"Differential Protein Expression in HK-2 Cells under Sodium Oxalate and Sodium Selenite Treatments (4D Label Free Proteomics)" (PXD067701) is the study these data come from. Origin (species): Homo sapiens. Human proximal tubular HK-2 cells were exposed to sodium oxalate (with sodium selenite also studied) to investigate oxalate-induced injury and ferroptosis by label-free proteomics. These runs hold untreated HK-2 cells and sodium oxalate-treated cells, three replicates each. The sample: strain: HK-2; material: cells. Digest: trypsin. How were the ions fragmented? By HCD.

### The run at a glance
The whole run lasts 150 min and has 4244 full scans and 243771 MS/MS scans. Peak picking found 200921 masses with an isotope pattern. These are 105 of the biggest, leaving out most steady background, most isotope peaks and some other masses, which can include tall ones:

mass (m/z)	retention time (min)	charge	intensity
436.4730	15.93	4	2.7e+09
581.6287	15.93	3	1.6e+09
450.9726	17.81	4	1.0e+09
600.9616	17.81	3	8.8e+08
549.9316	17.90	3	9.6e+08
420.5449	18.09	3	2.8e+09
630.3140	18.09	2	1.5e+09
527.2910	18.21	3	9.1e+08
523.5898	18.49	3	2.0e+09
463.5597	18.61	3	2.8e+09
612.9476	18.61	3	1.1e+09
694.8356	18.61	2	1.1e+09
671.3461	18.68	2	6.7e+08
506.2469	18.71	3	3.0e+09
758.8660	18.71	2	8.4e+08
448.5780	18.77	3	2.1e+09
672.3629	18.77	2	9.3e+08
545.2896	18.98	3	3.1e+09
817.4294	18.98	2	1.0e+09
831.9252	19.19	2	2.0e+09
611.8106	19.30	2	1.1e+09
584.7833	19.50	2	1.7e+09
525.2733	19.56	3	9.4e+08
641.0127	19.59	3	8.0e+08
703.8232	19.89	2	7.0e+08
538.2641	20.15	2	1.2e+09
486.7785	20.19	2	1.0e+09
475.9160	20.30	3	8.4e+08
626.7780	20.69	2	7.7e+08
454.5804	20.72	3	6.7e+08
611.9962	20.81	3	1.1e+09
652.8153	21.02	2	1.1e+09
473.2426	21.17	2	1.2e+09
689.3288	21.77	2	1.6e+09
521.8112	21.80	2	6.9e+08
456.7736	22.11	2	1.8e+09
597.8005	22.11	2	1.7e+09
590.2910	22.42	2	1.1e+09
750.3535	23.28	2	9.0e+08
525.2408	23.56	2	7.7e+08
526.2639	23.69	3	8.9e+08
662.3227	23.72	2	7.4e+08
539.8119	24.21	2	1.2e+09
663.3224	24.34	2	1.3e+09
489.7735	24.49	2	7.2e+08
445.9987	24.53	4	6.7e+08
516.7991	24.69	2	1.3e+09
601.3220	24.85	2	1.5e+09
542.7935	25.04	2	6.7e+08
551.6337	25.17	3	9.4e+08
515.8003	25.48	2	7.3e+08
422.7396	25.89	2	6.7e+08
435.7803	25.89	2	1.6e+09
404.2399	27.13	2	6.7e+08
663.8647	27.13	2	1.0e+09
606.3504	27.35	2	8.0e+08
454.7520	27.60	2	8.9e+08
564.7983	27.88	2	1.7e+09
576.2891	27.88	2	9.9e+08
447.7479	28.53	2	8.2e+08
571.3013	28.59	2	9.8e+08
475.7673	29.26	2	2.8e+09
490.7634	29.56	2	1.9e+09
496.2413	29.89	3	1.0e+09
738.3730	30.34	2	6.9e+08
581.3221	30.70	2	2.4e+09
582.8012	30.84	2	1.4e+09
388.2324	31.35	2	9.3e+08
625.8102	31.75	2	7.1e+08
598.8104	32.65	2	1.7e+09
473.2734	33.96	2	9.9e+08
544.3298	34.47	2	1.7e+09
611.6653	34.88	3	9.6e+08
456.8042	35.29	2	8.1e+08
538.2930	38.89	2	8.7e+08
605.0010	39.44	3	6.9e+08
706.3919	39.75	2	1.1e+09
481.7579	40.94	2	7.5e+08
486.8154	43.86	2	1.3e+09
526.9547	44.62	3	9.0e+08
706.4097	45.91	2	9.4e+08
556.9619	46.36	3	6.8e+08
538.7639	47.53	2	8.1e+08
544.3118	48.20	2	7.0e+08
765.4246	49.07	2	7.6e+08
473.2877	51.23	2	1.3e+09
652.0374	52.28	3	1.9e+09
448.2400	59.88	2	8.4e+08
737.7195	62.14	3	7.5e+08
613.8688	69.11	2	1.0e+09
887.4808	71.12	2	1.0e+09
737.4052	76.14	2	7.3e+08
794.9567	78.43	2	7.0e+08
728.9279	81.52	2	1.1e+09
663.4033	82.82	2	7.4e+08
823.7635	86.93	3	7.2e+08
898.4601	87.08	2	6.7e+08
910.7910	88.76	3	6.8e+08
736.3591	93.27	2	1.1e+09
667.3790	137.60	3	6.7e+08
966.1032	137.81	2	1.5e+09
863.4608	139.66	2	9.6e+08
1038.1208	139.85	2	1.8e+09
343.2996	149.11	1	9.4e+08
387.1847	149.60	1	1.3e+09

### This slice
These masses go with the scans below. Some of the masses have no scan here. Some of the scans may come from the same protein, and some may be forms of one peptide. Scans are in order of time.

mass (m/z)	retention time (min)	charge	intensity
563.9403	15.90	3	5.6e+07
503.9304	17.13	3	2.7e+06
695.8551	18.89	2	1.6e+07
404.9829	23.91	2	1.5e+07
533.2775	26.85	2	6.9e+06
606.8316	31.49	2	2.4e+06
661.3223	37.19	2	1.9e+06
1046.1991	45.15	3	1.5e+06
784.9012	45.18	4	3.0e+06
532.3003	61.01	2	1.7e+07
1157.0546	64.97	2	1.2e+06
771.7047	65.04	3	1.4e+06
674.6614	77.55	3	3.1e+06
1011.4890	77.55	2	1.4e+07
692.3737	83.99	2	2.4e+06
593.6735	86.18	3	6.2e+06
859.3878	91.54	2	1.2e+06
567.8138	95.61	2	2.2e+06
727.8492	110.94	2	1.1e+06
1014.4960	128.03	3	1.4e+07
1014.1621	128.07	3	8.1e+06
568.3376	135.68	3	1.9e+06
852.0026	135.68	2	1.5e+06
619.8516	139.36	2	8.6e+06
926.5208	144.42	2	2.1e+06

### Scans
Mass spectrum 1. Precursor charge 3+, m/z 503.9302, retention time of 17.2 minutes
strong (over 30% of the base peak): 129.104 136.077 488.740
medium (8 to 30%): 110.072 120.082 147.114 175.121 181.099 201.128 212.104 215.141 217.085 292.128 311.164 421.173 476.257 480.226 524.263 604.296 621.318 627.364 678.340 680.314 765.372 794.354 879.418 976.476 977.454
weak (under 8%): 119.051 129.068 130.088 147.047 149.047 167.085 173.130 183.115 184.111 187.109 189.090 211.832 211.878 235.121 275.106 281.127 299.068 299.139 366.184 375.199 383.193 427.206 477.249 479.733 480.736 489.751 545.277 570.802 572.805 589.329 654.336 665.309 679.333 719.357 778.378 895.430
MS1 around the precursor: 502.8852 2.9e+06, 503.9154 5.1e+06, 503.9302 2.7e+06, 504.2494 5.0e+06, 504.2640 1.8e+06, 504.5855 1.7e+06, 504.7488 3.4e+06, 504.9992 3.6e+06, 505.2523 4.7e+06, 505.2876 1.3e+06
Peak assignments: 147.114 [y1] | 604.296 [y6] | 524.263 [y10 2+] | 572.805 [y11 2+] | 366.184 [b3] | 778.378 [b7] | 129.104 [y1-H2O] | 130.088 [y1-NH3] | 201.128 [a2] | 110.072 [H immonium]
Best hit: DIHPSDLKPESGSK
Reliability: 75%
Other possibilities: none of these, probability 25%

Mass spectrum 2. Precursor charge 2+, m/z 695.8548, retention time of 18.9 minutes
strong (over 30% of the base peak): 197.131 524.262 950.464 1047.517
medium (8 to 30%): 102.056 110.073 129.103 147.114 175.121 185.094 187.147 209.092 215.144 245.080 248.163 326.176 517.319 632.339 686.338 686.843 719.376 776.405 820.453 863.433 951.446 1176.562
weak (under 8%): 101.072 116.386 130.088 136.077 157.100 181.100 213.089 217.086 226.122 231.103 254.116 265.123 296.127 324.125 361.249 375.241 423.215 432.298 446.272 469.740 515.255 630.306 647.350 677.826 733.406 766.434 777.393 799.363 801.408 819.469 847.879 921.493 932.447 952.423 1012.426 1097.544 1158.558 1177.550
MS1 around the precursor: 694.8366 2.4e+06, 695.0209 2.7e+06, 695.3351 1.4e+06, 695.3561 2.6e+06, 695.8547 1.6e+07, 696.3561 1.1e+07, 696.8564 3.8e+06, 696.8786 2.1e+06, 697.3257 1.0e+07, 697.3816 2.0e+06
Peak assignments: 175.121 [y1] | 375.241 [y3] | 446.272 [y4] | 517.319 [y5] | 632.339 [y6] | 719.376 [y7] | 776.405 [y8] | 863.433 [y9] | 950.464 [y10] | 1047.517 [y11] | 524.262 [y11 2+] | 1176.562 [y12] | 215.144 [b2] | 423.215 [y9-H2O 2+] | 932.447 [y10-H2O] | 515.255 [y11-H2O 2+] | 1158.558 [y12-H2O] | 630.306 [y13-H2O 2+] | 197.131 [b2-H2O] | 326.176 [b3-H2O] | 187.147 [a2] | 686.843 [precursor-H2O 2+] | 157.100 [int(PS-CO)] | 185.094 [int(PS)] | 102.056 [E immonium]
Best hit: LTEPSSGSDAASIR
Reliability: 99%
Other possibilities: none

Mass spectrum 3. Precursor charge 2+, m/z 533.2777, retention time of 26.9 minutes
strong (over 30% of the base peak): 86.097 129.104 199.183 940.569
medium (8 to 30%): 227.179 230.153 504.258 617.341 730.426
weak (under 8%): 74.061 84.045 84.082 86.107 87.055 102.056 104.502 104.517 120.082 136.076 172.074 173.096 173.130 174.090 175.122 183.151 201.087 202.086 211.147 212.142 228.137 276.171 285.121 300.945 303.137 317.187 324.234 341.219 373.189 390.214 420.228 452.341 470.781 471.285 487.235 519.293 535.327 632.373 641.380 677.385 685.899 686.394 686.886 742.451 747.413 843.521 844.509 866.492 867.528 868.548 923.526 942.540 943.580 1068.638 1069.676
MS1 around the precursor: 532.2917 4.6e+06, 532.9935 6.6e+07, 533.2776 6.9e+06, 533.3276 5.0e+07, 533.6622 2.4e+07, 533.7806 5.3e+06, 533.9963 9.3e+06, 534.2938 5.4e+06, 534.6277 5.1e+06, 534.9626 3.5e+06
Peak assignments: 175.122 [y1] | 276.171 [y2] | 420.228 [y4] | 519.293 [y5] | 632.373 [y6] | 747.413 [y7] | 172.074 [b2] | 74.061 [T immonium] | 86.097 [L/I immonium] | 87.055 [N immonium] | 120.082 [F immonium]
Best hit: GNFDIVSGTR
Reliability: 75%
Other possibilities: none of these, probability 25%

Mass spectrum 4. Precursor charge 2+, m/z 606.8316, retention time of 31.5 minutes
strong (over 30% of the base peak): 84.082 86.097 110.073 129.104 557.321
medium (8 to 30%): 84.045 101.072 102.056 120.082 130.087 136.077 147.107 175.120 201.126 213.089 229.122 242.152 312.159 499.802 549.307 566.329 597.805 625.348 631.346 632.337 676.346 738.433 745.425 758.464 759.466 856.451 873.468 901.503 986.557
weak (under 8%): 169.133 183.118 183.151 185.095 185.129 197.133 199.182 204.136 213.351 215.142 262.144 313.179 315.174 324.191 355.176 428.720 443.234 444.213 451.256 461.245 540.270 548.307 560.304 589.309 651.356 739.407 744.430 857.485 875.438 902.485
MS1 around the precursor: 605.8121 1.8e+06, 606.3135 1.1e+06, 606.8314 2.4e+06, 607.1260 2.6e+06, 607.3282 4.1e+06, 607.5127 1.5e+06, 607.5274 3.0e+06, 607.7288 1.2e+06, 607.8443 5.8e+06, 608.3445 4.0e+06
Peak assignments: 175.120 [y1] | 625.348 [y5] | 313.179 [y5 2+] | 738.433 [y6] | 901.503 [y7] | 451.256 [y7 2+] | 549.307 [y9 2+] | 213.089 [b2] | 312.159 [b3] | 185.095 [a2] | 84.045 [E-H2O immonium] | 86.097 [L/I immonium] | 102.056 [E immonium] | 110.073 [H immonium] | 136.077 [Y immonium]
Best hit: DPVYIHLAER
Reliability: 99%
Other possibilities: none

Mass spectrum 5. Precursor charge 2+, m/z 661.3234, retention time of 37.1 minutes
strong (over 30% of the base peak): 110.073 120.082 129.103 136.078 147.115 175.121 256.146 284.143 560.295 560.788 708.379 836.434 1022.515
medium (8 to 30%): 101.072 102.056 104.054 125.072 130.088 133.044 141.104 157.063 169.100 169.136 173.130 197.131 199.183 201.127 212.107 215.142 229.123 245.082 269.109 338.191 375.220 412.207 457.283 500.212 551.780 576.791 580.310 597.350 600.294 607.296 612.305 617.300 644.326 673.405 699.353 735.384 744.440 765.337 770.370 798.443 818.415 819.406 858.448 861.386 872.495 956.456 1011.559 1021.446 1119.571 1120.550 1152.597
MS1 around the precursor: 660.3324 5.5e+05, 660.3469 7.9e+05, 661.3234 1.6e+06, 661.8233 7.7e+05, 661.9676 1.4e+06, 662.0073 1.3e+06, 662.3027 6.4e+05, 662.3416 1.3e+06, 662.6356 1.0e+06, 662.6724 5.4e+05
Peak assignments: 175.121 [y1] | 338.191 [y2] | 580.310 [y4] | 708.379 [y5] | 836.434 [y6] | 1022.515 [y7] | 1119.571 [y8] | 560.295 [y8 2+] | 818.415 [y6-H2O] | 819.406 [y6-NH3] | 551.780 [y8-NH3 2+] | 101.072 [Q immonium] | 102.056 [E immonium] | 136.078 [Y immonium]
Best hit: SDPWQQELYR
Reliability: 99%
Other possibilities: none

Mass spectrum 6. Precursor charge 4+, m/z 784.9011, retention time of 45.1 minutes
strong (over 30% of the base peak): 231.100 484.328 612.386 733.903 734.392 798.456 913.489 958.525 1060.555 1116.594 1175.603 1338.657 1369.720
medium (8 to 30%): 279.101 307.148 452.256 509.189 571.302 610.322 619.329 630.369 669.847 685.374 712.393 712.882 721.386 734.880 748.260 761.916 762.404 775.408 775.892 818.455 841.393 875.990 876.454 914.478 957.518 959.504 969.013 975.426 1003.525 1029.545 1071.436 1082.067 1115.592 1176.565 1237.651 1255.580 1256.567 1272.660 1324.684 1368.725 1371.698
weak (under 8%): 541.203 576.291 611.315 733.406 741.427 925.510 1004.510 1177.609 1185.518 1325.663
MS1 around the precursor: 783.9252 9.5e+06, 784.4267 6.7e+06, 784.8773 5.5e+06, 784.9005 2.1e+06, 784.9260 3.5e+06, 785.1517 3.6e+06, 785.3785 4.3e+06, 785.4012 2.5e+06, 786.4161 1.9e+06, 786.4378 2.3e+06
Peak assignments: 576.291 [y5] | 1003.525 [y10] | 1237.651 [y12] | 619.329 [y12 2+] | 1324.684 [y13] | 761.916 [y15 2+] | 818.455 [y16 2+] | 925.510 [y18 2+] | 969.013 [y19 2+] | 1004.510 [y20 2+] | 721.386 [y22 3+] | 975.426 [b9] | 610.322 [y12-H2O 2+] | 1272.660 [b26-NH3 2+]
Best hit: VKPSNSSC[Carbamidomethyl]DPGASVDIVVSPHGGLTVSAQDR
Reliability: 90%
Other possibilities: none
Apparently also in the isolation window: TPPGVSAPTEPLLC[Carbamidomethyl]K, 2+, precursor 783.92. Ions: 307.148 [y2] | 452.256 [b5] | 630.369 [y5] | 957.518 [y8] | 1115.592 [y10]

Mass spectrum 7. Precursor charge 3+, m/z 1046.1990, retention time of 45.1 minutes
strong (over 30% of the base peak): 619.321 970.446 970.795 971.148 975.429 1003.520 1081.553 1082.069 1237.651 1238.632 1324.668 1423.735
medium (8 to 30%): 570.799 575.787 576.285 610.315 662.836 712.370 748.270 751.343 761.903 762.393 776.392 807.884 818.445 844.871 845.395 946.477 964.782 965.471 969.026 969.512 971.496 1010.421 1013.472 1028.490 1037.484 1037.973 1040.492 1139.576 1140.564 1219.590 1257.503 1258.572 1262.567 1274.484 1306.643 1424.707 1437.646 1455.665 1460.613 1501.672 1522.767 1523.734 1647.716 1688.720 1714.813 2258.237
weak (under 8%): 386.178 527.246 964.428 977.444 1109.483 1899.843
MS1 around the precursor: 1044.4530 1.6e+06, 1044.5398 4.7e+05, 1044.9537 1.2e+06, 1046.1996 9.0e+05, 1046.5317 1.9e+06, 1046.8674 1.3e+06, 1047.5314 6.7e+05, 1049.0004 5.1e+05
Same neutral mass as scan 6, in a different charge state and at about the same time. Shared peaks include that scan's y5, y10, y12, y12 2+, y13, y15 2+, y16 2+ and y19 2+.
Peak assignments: 576.285 [y5] | 776.392 [y7] | 946.477 [y9] | 1003.520 [y10] | 1140.564 [y11] | 570.799 [y11 2+] | 1237.651 [y12] | 619.321 [y12 2+] | 1324.668 [y13] | 662.836 [y13 2+] | 1423.735 [y14] | 712.370 [y14 2+] | 1522.767 [y15] | 761.903 [y15 2+] | 818.445 [y16 2+] | 969.026 [y19 2+] | 1081.553 [y22 2+] | 975.429 [b9] | 1501.672 [b15] | 751.343 [b15 2+] | 807.884 [b16 2+] | 610.315 [y12-H2O 2+] | 1306.643 [y13-H2O] | 1040.492 [precursor-NH3 3+] | 527.246 [int(PGASVD)]
Best hit: VKPSNSSC[Carbamidomethyl]DPGASVDIVVSPHGGLTVSAQDR
Reliability: 90%
Other possibilities: none

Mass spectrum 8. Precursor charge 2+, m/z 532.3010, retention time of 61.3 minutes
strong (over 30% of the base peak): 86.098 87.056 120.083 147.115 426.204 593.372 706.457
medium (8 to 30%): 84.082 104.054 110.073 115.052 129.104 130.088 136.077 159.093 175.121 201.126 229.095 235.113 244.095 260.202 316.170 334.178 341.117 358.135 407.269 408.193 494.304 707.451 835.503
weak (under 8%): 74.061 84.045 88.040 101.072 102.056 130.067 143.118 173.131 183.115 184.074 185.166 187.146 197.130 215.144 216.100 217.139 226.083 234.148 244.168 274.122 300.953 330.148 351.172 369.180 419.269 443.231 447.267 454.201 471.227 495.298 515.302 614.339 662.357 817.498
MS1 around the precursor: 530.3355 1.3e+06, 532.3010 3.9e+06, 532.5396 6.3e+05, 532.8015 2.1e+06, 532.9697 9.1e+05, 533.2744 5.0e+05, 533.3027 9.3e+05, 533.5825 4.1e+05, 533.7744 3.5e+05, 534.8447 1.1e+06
Peak assignments: 147.115 [y1] | 260.202 [y2] | 407.269 [y3] | 494.304 [y4] | 593.372 [y5] | 706.457 [y6] | 835.503 [y7] | 115.052 [b2] | 229.095 [b3] | 471.227 [b5] | 129.104 [y1-H2O] | 130.088 [y1-NH3] | 817.498 [y7-H2O] | 341.117 [b4-NH3] | 454.201 [b5-NH3] | 87.056 [a2] | 443.231 [a5] | 216.100 [int(NE-CO)] | 226.083 [int(NE-H2O)] | 235.113 [int(SF)] | 244.095 [int(NE)] | 316.170 [int(VSF-H2O)] | 334.178 [int(VSF)] | 447.267 [int(IVSF)] | 84.045 [E-H2O immonium] | 84.082 [K-NH3 immonium] | 86.098 [L/I immonium] | 102.056 [E immonium] | 120.083 [F immonium]
Best hit: GGNEIVSFLK
Reliability: 99%
Other possibilities: none

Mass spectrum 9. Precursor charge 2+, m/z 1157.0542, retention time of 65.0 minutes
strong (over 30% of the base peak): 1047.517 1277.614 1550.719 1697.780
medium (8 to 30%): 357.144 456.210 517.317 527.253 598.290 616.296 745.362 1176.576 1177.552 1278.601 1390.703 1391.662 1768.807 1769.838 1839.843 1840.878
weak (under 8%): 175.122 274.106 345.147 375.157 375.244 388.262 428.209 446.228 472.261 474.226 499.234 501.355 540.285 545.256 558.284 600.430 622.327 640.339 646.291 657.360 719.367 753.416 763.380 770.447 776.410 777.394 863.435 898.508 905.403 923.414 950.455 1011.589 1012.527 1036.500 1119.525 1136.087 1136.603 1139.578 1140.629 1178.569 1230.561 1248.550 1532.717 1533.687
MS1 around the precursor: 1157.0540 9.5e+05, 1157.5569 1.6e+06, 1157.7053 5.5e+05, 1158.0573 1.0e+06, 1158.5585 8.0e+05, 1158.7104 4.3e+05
Against scan 2, this peptide measures about 922.40 Da heavier. Shared peaks include scan 2's y3, y5, y7, y8, y9, y10, y11 and y12.
Peak assignments: 175.122 [y1] | 375.244 [y3] | 517.317 [y5] | 719.367 [y7] | 776.410 [y8] | 863.435 [y9] | 950.455 [y10] | 1047.517 [y11] | 1176.576 [y12] | 1277.614 [y13] | 1390.703 [y14] | 1550.719 [y15] | 1697.780 [y16] | 1768.807 [y17] | 1839.843 [y18] | 274.106 [b3] | 375.157 [b4] | 474.226 [b5] | 545.256 [b6] | 616.296 [b7] | 763.380 [b8] | 923.414 [b9] | 1036.500 [b10] | 1532.717 [y15-H2O] | 1533.687 [y15-NH3] | 357.144 [b4-H2O] | 456.210 [b5-H2O] | 527.253 [b6-H2O] | 598.290 [b7-H2O] | 745.362 [b8-H2O] | 905.403 [b9-H2O] | 1119.525 [b11-H2O] | 1248.550 [b12-H2O] | 446.228 [a5] | 345.147 [int(SDAA)]
Best hit: SGETVAAFC[Carbamidomethyl]LTEPSSGSDAASIR
Reliability: 99%
Other possibilities: none

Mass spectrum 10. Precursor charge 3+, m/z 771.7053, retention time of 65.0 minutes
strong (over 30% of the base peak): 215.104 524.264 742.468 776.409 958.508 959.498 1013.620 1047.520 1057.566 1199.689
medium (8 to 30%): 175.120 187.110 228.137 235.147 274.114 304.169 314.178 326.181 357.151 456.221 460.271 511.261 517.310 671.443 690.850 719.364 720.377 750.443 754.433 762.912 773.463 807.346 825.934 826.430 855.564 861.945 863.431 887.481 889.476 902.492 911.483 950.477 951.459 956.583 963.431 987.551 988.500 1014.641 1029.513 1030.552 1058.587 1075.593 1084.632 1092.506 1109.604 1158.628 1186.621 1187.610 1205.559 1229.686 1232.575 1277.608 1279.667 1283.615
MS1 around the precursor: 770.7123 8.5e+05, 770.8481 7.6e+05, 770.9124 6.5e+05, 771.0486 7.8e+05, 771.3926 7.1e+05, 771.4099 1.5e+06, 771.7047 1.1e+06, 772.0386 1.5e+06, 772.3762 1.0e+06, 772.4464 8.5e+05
Same neutral mass as scan 9, in a different charge state and at about the same time. Recurring here: scan 9's y1, y5, y7, y8, y9, y10, y11 and y13.
Peak assignments: 175.120 [y1] | 517.310 [y5] | 719.364 [y7] | 776.409 [y8] | 863.431 [y9] | 950.477 [y10] | 1047.520 [y11] | 524.264 [y11 2+] | 1277.608 [y13] | 1029.513 [y11-H2O] | 357.151 [b4-H2O] | 456.221 [b5-H2O]
Best hit: SGETVAAFC[Carbamidomethyl]LTEPSSGSDAASIR
Reliability: 90%
Other possibilities: none

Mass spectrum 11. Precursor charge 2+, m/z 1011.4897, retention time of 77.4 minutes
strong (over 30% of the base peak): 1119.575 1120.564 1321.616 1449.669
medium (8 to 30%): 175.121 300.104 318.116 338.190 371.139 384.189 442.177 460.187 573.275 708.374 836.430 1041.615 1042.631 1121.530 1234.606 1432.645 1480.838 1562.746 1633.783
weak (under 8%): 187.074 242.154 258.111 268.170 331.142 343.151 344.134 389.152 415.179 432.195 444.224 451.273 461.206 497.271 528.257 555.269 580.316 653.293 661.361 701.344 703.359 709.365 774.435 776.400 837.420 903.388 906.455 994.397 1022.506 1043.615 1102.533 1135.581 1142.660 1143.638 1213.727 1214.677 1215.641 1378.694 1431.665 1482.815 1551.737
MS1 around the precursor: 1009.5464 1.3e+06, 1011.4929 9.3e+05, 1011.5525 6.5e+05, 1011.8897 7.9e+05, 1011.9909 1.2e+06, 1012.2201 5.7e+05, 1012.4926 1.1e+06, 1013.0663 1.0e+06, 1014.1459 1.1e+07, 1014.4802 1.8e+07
Relative to scan 5, the neutral mass is about 700.33 Da heavier. Shared peaks include scan 5's y1, y2, y4, y5, y6, y7 and y8.
Peak assignments: 175.121 [y1] | 338.190 [y2] | 451.273 [y3] | 580.316 [y4] | 708.374 [y5] | 836.430 [y6] | 1022.506 [y7] | 1119.575 [y8] | 1234.606 [y9] | 1321.616 [y10] | 1449.669 [y11] | 1562.746 [y12] | 1633.783 [y13] | 187.074 [b2] | 318.116 [b3] | 389.152 [b4] | 460.187 [b5] | 573.275 [b6] | 701.344 [b7] | 903.388 [b9] | 1102.533 [y8-NH3] | 1431.665 [y11-H2O] | 1432.645 [y11-NH3] | 300.104 [b3-H2O] | 371.139 [b4-H2O] | 442.177 [b5-H2O] | 555.269 [b6-H2O] | 432.195 [a5] | 242.154 [int(LQ)] | 258.111 [int(QE)]
Best hit: EGMAALQSDPWQQELYR
Reliability: 99%
Other possibilities: none

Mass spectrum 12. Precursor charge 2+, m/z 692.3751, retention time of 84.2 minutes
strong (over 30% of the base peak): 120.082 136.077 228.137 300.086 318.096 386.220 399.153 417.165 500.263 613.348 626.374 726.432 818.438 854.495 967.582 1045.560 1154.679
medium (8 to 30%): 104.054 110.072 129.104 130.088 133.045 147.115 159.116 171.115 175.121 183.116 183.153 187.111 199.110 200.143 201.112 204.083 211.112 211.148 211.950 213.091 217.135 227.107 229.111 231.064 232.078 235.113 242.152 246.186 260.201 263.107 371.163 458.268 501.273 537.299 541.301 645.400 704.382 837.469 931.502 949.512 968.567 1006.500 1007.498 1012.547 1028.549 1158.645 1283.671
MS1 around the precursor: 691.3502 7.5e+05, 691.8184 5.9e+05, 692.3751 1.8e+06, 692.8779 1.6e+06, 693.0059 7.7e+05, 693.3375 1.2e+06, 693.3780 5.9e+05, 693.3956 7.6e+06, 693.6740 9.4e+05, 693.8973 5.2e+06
Peak assignments: 175.121 [y1] | 386.220 [y3] | 500.263 [y4] | 613.348 [y5] | 726.432 [y6] | 854.495 [y7] | 967.582 [y8] | 231.064 [b2] | 318.096 [b3] | 417.165 [b4] | 837.469 [y7-NH3] | 300.086 [b3-H2O] | 399.153 [b4-H2O]
Best hit: DDSVIQLLNPNR
Reliability: 99%
Other possibilities: none

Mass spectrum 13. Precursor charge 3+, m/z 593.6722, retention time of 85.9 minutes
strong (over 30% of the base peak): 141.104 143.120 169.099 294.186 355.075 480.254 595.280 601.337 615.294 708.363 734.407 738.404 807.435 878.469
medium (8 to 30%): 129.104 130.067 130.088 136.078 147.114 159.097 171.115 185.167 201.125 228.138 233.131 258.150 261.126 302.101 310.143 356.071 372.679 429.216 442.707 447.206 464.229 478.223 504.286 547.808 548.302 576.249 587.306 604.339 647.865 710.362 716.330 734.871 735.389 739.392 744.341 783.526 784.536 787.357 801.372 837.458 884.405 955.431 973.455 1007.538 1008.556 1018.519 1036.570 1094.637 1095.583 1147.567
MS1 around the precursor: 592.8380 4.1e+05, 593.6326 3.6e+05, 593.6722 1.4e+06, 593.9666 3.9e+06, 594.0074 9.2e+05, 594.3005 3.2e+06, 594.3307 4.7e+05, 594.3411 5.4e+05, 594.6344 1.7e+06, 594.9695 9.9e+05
Peak assignments: 504.286 [y4] | 601.337 [y5] | 738.404 [y6] | 837.458 [y7] | 547.808 [y10 2+] | 604.339 [y11 2+] | 647.865 [y12 2+] | 171.115 [b2] | 228.138 [b3] | 143.120 [a2]
Best hit: GLGSGLSLSGLVHPELSR
Reliability: 90%
Other possibilities: none

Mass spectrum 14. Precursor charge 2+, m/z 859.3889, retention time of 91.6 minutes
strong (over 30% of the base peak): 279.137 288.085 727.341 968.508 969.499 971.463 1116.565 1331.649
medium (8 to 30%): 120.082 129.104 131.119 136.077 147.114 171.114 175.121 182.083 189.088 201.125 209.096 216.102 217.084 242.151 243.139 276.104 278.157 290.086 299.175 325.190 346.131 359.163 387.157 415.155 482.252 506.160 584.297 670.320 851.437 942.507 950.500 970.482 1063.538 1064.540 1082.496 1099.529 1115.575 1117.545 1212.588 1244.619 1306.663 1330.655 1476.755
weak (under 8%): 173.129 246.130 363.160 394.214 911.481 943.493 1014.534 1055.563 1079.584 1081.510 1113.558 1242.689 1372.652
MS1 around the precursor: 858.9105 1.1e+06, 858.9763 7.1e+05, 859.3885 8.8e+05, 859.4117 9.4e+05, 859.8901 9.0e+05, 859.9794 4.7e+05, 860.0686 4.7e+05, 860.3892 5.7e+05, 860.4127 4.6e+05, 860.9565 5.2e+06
Peak assignments: 147.114 [y1] | 278.157 [y2] | 482.252 [y4] | 670.320 [y6] | 727.341 [y7] | 971.463 [y9] | 1099.529 [y10] | 1212.588 [y11] | 1372.652 [y12] | 217.084 [b2] | 346.131 [b3] | 506.160 [b4] | 129.104 [y1-H2O] | 1082.496 [y10-NH3] | 189.088 [a2] | 120.082 [F immonium]
Best hit: TDEC[Carbamidomethyl]IQIMGGMGFMK
Reliability: 99%
Other possibilities: none

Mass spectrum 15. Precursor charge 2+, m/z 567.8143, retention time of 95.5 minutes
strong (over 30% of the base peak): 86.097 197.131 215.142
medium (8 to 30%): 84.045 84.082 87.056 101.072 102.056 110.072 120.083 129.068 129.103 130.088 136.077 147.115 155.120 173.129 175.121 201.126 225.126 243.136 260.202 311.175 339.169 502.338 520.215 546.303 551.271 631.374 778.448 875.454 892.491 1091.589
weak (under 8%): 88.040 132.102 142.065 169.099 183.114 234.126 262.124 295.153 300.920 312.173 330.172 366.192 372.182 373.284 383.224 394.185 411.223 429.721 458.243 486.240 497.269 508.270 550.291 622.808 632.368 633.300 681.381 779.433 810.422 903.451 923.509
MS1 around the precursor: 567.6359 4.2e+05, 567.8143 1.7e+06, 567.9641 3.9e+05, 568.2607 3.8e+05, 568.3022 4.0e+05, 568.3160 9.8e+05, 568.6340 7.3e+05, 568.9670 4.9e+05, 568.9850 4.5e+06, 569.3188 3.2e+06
Peak assignments: 147.115 [y1] | 260.202 [y2] | 373.284 [y3] | 502.338 [y4] | 631.374 [y5] | 778.448 [y6] | 892.491 [y7] | 243.136 [b2] | 633.300 [b5] | 129.103 [y1-H2O] | 130.088 [y1-NH3] | 875.454 [y7-NH3] | 225.126 [b2-H2O] | 339.169 [b3-H2O] | 486.240 [b4-H2O] | 102.056 [a1] | 215.142 [a2] | 234.126 [int(NF-CO)] | 262.124 [int(NF)] | 372.182 [int(EEL)] | 520.215 [int(NFEE)] | 84.045 [E-H2O immonium] | 84.082 [K-NH3 immonium] | 86.097 [L/I immonium] | 87.056 [N immonium] | 120.083 [F immonium]
Best hit: EINFEELLK
Reliability: 99%
Other possibilities: none

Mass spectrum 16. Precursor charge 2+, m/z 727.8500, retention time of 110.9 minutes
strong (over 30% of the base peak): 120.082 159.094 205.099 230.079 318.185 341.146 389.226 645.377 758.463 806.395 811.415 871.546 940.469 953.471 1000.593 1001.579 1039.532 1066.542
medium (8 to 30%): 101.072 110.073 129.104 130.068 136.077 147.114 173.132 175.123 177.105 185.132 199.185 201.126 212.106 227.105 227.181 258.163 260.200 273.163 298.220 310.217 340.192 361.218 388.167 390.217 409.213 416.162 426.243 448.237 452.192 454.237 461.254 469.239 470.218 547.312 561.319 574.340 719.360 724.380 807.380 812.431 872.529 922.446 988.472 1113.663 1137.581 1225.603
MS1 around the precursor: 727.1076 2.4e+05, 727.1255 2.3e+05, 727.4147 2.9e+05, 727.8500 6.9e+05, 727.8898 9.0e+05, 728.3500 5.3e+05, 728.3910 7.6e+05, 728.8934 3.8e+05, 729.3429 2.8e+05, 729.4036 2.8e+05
Peak assignments: 175.123 [y1] | 448.237 [y3] | 561.319 [y4] | 724.380 [y5] | 811.415 [y6] | 940.469 [y7] | 1039.532 [y8] | 1225.603 [y9] | 230.079 [b2] | 416.162 [b3] | 922.446 [y7-H2O] | 388.167 [a3] | 136.077 [Y immonium] | 159.094 [W immonium]
Best hit: DNWVESYLSWR
Reliability: 99%
Other possibilities: none

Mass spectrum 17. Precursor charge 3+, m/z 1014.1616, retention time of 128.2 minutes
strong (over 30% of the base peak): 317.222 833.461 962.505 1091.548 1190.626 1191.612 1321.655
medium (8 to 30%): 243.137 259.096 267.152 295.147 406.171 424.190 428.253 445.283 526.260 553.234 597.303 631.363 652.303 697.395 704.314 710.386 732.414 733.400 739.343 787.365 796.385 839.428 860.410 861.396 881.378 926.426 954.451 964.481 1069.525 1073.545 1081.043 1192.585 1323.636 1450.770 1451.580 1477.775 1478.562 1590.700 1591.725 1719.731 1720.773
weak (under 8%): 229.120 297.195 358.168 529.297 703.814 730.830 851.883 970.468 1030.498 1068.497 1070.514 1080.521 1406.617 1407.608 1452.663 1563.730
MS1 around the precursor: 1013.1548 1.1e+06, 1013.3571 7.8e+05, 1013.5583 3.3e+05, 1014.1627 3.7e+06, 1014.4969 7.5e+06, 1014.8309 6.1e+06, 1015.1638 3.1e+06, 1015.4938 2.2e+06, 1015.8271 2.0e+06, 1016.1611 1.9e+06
Peak assignments: 317.222 [y3] | 445.283 [y4] | 631.363 [y5] | 732.414 [y6] | 833.461 [y7] | 962.505 [y8] | 1091.548 [y9] | 1190.626 [y10] | 1321.655 [y11] | 295.147 [b2] | 424.190 [b3] | 553.234 [b4] | 652.303 [b5] | 881.378 [b7] | 1406.617 [b12] | 703.814 [b12 2+] | 739.343 [b13 2+] | 860.410 [b15 2+] | 428.253 [y4-NH3] | 1073.545 [y9-H2O] | 730.830 [b13-NH3 2+] | 787.365 [b14-NH3 2+] | 851.883 [b15-NH3 2+] | 267.152 [a2] | 229.120 [int(EV)] | 243.137 [int(LE)] | 259.096 [int(EE)] | 297.195 [int(PAK)] | 358.168 [int(EEV)] | 597.303 [int(PAKNDA)] | 704.314 [b12 2+ iso1]
Best hit: FFEEVNDPAKNDALEMVEETTWQGLK
Reliability: 99%
Other possibilities: none

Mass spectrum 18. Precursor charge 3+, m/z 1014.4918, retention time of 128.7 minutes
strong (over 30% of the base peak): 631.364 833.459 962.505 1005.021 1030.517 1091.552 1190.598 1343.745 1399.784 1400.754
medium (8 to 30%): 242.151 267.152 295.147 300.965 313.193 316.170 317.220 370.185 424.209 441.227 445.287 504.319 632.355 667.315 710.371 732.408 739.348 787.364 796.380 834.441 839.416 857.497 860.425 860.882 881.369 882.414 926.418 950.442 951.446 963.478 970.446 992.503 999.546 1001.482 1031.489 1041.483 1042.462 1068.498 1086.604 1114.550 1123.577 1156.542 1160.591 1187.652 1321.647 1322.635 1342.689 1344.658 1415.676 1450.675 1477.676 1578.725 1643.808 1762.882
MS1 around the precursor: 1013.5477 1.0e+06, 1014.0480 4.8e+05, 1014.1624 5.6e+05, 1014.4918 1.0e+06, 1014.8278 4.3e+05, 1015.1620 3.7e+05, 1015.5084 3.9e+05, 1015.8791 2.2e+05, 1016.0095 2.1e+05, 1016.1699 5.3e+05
Peak assignments: 317.220 [y3] | 445.287 [y4] | 631.364 [y5] | 732.408 [y6] | 833.459 [y7] | 962.505 [y8] | 1091.552 [y9] | 1190.598 [y10] | 1321.647 [y11] | 1450.675 [y12] | 295.147 [b2] | 881.369 [b7] | 1477.676 [b13] | 739.348 [b13 2+] | 787.364 [b14-NH3 2+] | 267.152 [a2]
Best hit: FFEEVNDPAKNDALEMVEETTWQGLK as its M+1 isotope
Reliability: 40%
Other possibilities: FFEEVNDPAKN[Deamidated]DALEMVEETTWQGLK, probability 20%; none of these, probability 40%
The 1 Da shift has two readings: isotope or deamidation.

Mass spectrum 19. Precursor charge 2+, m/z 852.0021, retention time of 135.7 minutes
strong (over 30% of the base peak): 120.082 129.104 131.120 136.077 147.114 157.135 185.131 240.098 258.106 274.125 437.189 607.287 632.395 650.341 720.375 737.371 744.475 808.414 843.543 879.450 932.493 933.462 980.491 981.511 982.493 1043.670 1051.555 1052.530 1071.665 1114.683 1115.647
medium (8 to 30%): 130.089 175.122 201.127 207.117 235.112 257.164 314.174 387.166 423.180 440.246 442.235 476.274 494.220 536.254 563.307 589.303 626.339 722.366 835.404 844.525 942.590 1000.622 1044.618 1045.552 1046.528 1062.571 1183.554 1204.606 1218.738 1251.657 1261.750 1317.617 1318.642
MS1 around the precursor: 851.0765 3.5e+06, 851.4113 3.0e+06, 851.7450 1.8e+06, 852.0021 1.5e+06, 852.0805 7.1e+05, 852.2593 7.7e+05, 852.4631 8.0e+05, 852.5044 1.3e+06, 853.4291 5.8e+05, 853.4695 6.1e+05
Peak assignments: 147.114 [y1] | 744.475 [y6] | 843.543 [y7] | 942.590 [y8] | 1043.670 [y9] | 1114.683 [y10] | 1261.750 [y11] | 185.131 [b2] | 314.174 [b3] | 442.235 [b4] | 589.303 [b5] | 129.104 [y1-H2O] | 130.089 [y1-NH3] | 157.135 [a2] | 120.082 [F immonium]
Best hit: ALEQFATVVEAK[Carbamyl]LIK
Reliability: 90%
Other possibilities: none

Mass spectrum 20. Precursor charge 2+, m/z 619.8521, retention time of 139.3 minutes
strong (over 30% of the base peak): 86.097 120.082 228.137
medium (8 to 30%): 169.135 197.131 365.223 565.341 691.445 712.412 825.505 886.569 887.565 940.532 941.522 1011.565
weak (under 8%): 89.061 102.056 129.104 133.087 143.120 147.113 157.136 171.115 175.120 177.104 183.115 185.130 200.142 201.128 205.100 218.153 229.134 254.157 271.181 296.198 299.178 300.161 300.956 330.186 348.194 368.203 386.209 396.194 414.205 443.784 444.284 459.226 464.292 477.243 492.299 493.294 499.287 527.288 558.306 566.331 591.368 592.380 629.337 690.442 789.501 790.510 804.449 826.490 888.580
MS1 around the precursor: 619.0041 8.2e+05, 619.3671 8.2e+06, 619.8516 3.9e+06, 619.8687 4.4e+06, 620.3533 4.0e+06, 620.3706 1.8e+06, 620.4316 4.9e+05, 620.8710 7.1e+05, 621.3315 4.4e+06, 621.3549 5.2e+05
Peak assignments: 147.113 [y1] | 218.153 [y2] | 365.223 [y3] | 464.292 [y4] | 565.341 [y5] | 712.412 [y6] | 825.505 [y7] | 940.532 [y8] | 1011.565 [y9] | 228.137 [b3] | 299.178 [b4] | 414.205 [b5] | 527.288 [b6] | 129.104 [y1-H2O] | 201.128 [y2-NH3] | 348.194 [y3-NH3] | 396.194 [b5-H2O] | 200.142 [a3] | 271.181 [a4] | 386.209 [a5] | 143.120 [int(GL-CO)] | 157.136 [int(LA-CO)] | 171.115 [int(GL)] | 185.130 [int(LA)] | 300.161 [int(LAD)] | 477.243 [int(DIFT)] | 86.097 [L/I immonium] | 120.082 [F immonium]
Best hit: GGLADIFTVFAK
Reliability: 99%
Other possibilities: none

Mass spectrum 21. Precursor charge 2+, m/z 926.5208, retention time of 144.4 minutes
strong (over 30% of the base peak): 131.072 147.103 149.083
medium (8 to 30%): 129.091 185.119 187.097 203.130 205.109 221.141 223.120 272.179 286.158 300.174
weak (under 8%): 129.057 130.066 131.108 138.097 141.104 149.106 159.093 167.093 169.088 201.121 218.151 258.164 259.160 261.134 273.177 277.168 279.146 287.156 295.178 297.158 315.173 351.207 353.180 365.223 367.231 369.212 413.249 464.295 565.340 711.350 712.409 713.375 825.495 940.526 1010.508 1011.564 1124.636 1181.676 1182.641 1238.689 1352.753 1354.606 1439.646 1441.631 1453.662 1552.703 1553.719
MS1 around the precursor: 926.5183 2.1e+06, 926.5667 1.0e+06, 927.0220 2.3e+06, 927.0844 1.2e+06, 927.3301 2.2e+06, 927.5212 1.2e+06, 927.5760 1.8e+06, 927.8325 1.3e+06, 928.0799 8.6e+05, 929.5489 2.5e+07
Against scan 20, this peptide measures about 613.34 Da heavier. Shared peaks include that scan's y2, y3, y4, y5, y6, y7, y8 and y9.
Peak assignments: 218.151 [y2] | 365.223 [y3] | 464.295 [y4] | 565.340 [y5] | 712.409 [y6] | 825.495 [y7] | 940.526 [y8] | 1011.564 [y9] | 1124.636 [y10] | 1181.676 [y11] | 1238.689 [y12] | 1352.753 [y13] | 300.174 [b2] | 413.249 [b3] | 201.121 [y2-NH3] | 711.350 [b7-NH3] | 1010.508 [b10-NH3] | 272.179 [a2] | 159.093 [W immonium]
Best hit: LWISNGGLADIFTVFAK
Reliability: 99%
Other possibilities: none

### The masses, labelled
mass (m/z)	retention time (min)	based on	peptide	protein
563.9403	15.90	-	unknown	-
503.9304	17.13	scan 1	DIHPSDLKPESGSK (uncertain)	CYB5B, if the peptide is right
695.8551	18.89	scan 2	LTEPSSGSDAASIR	ACADVL
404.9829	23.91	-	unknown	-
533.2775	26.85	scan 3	GNFDIVSGTR (uncertain)	DPM1, if the peptide is right
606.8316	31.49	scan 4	DPVYIHLAER	ACACA
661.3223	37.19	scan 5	SDPWQQELYR	ACADVL
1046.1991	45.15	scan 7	VKPSNSSC[Carbamidomethyl]DPGASVDIVVSPHGGLTVSAQDR	MOSPD2
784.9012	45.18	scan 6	VKPSNSSC[Carbamidomethyl]DPGASVDIVVSPHGGLTVSAQDR	MOSPD2
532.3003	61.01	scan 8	GGNEIVSFLK	DPM1
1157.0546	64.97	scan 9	SGETVAAFC[Carbamidomethyl]LTEPSSGSDAASIR	ACADVL
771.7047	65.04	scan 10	SGETVAAFC[Carbamidomethyl]LTEPSSGSDAASIR	ACADVL
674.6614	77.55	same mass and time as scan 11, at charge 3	EGMAALQSDPWQQELYR	ACADVL
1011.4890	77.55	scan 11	EGMAALQSDPWQQELYR	ACADVL
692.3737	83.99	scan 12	DDSVIQLLNPNR	CADM1
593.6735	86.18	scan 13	GLGSGLSLSGLVHPELSR	ACADVL
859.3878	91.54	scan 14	TDEC[Carbamidomethyl]IQIMGGMGFMK	ACADVL
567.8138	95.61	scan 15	EINFEELLK	NEXN
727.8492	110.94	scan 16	DNWVESYLSWR	MOSPD2
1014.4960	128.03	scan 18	FFEEVNDPAKNDALEMVEETTWQGLK as its M+1 isotope (only a guess)	ACADVL, if the peptide is right
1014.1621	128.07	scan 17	FFEEVNDPAKNDALEMVEETTWQGLK	ACADVL
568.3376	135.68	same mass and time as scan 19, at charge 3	ALEQFATVVEAK[Carbamyl]LIK	ACADVL
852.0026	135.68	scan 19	ALEQFATVVEAK[Carbamyl]LIK	ACADVL
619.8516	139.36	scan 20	GGLADIFTVFAK	ACADVL
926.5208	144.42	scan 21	LWISNGGLADIFTVFAK	ACADVL

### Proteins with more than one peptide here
- Scans 2, 5, 9, 10, 11, 13, 14, 17, 19, 20 and 21: 10 peptides of Very long-chain specific acyl-CoA dehydrogenase, mitochondrial (ACADVL, P49748). These scans cover residues 112-137, 207-229, 248-264, 430-444, 514-531, 539-553 and 616-632 of its 655 residues. Scan 18 may belong here too.
- Scans 6, 7 and 16: 2 peptides of Motile sperm domain-containing protein 2 (MOSPD2, Q8NHP6). These scans cover residues 44-54 and 374-404 of its 518 residues.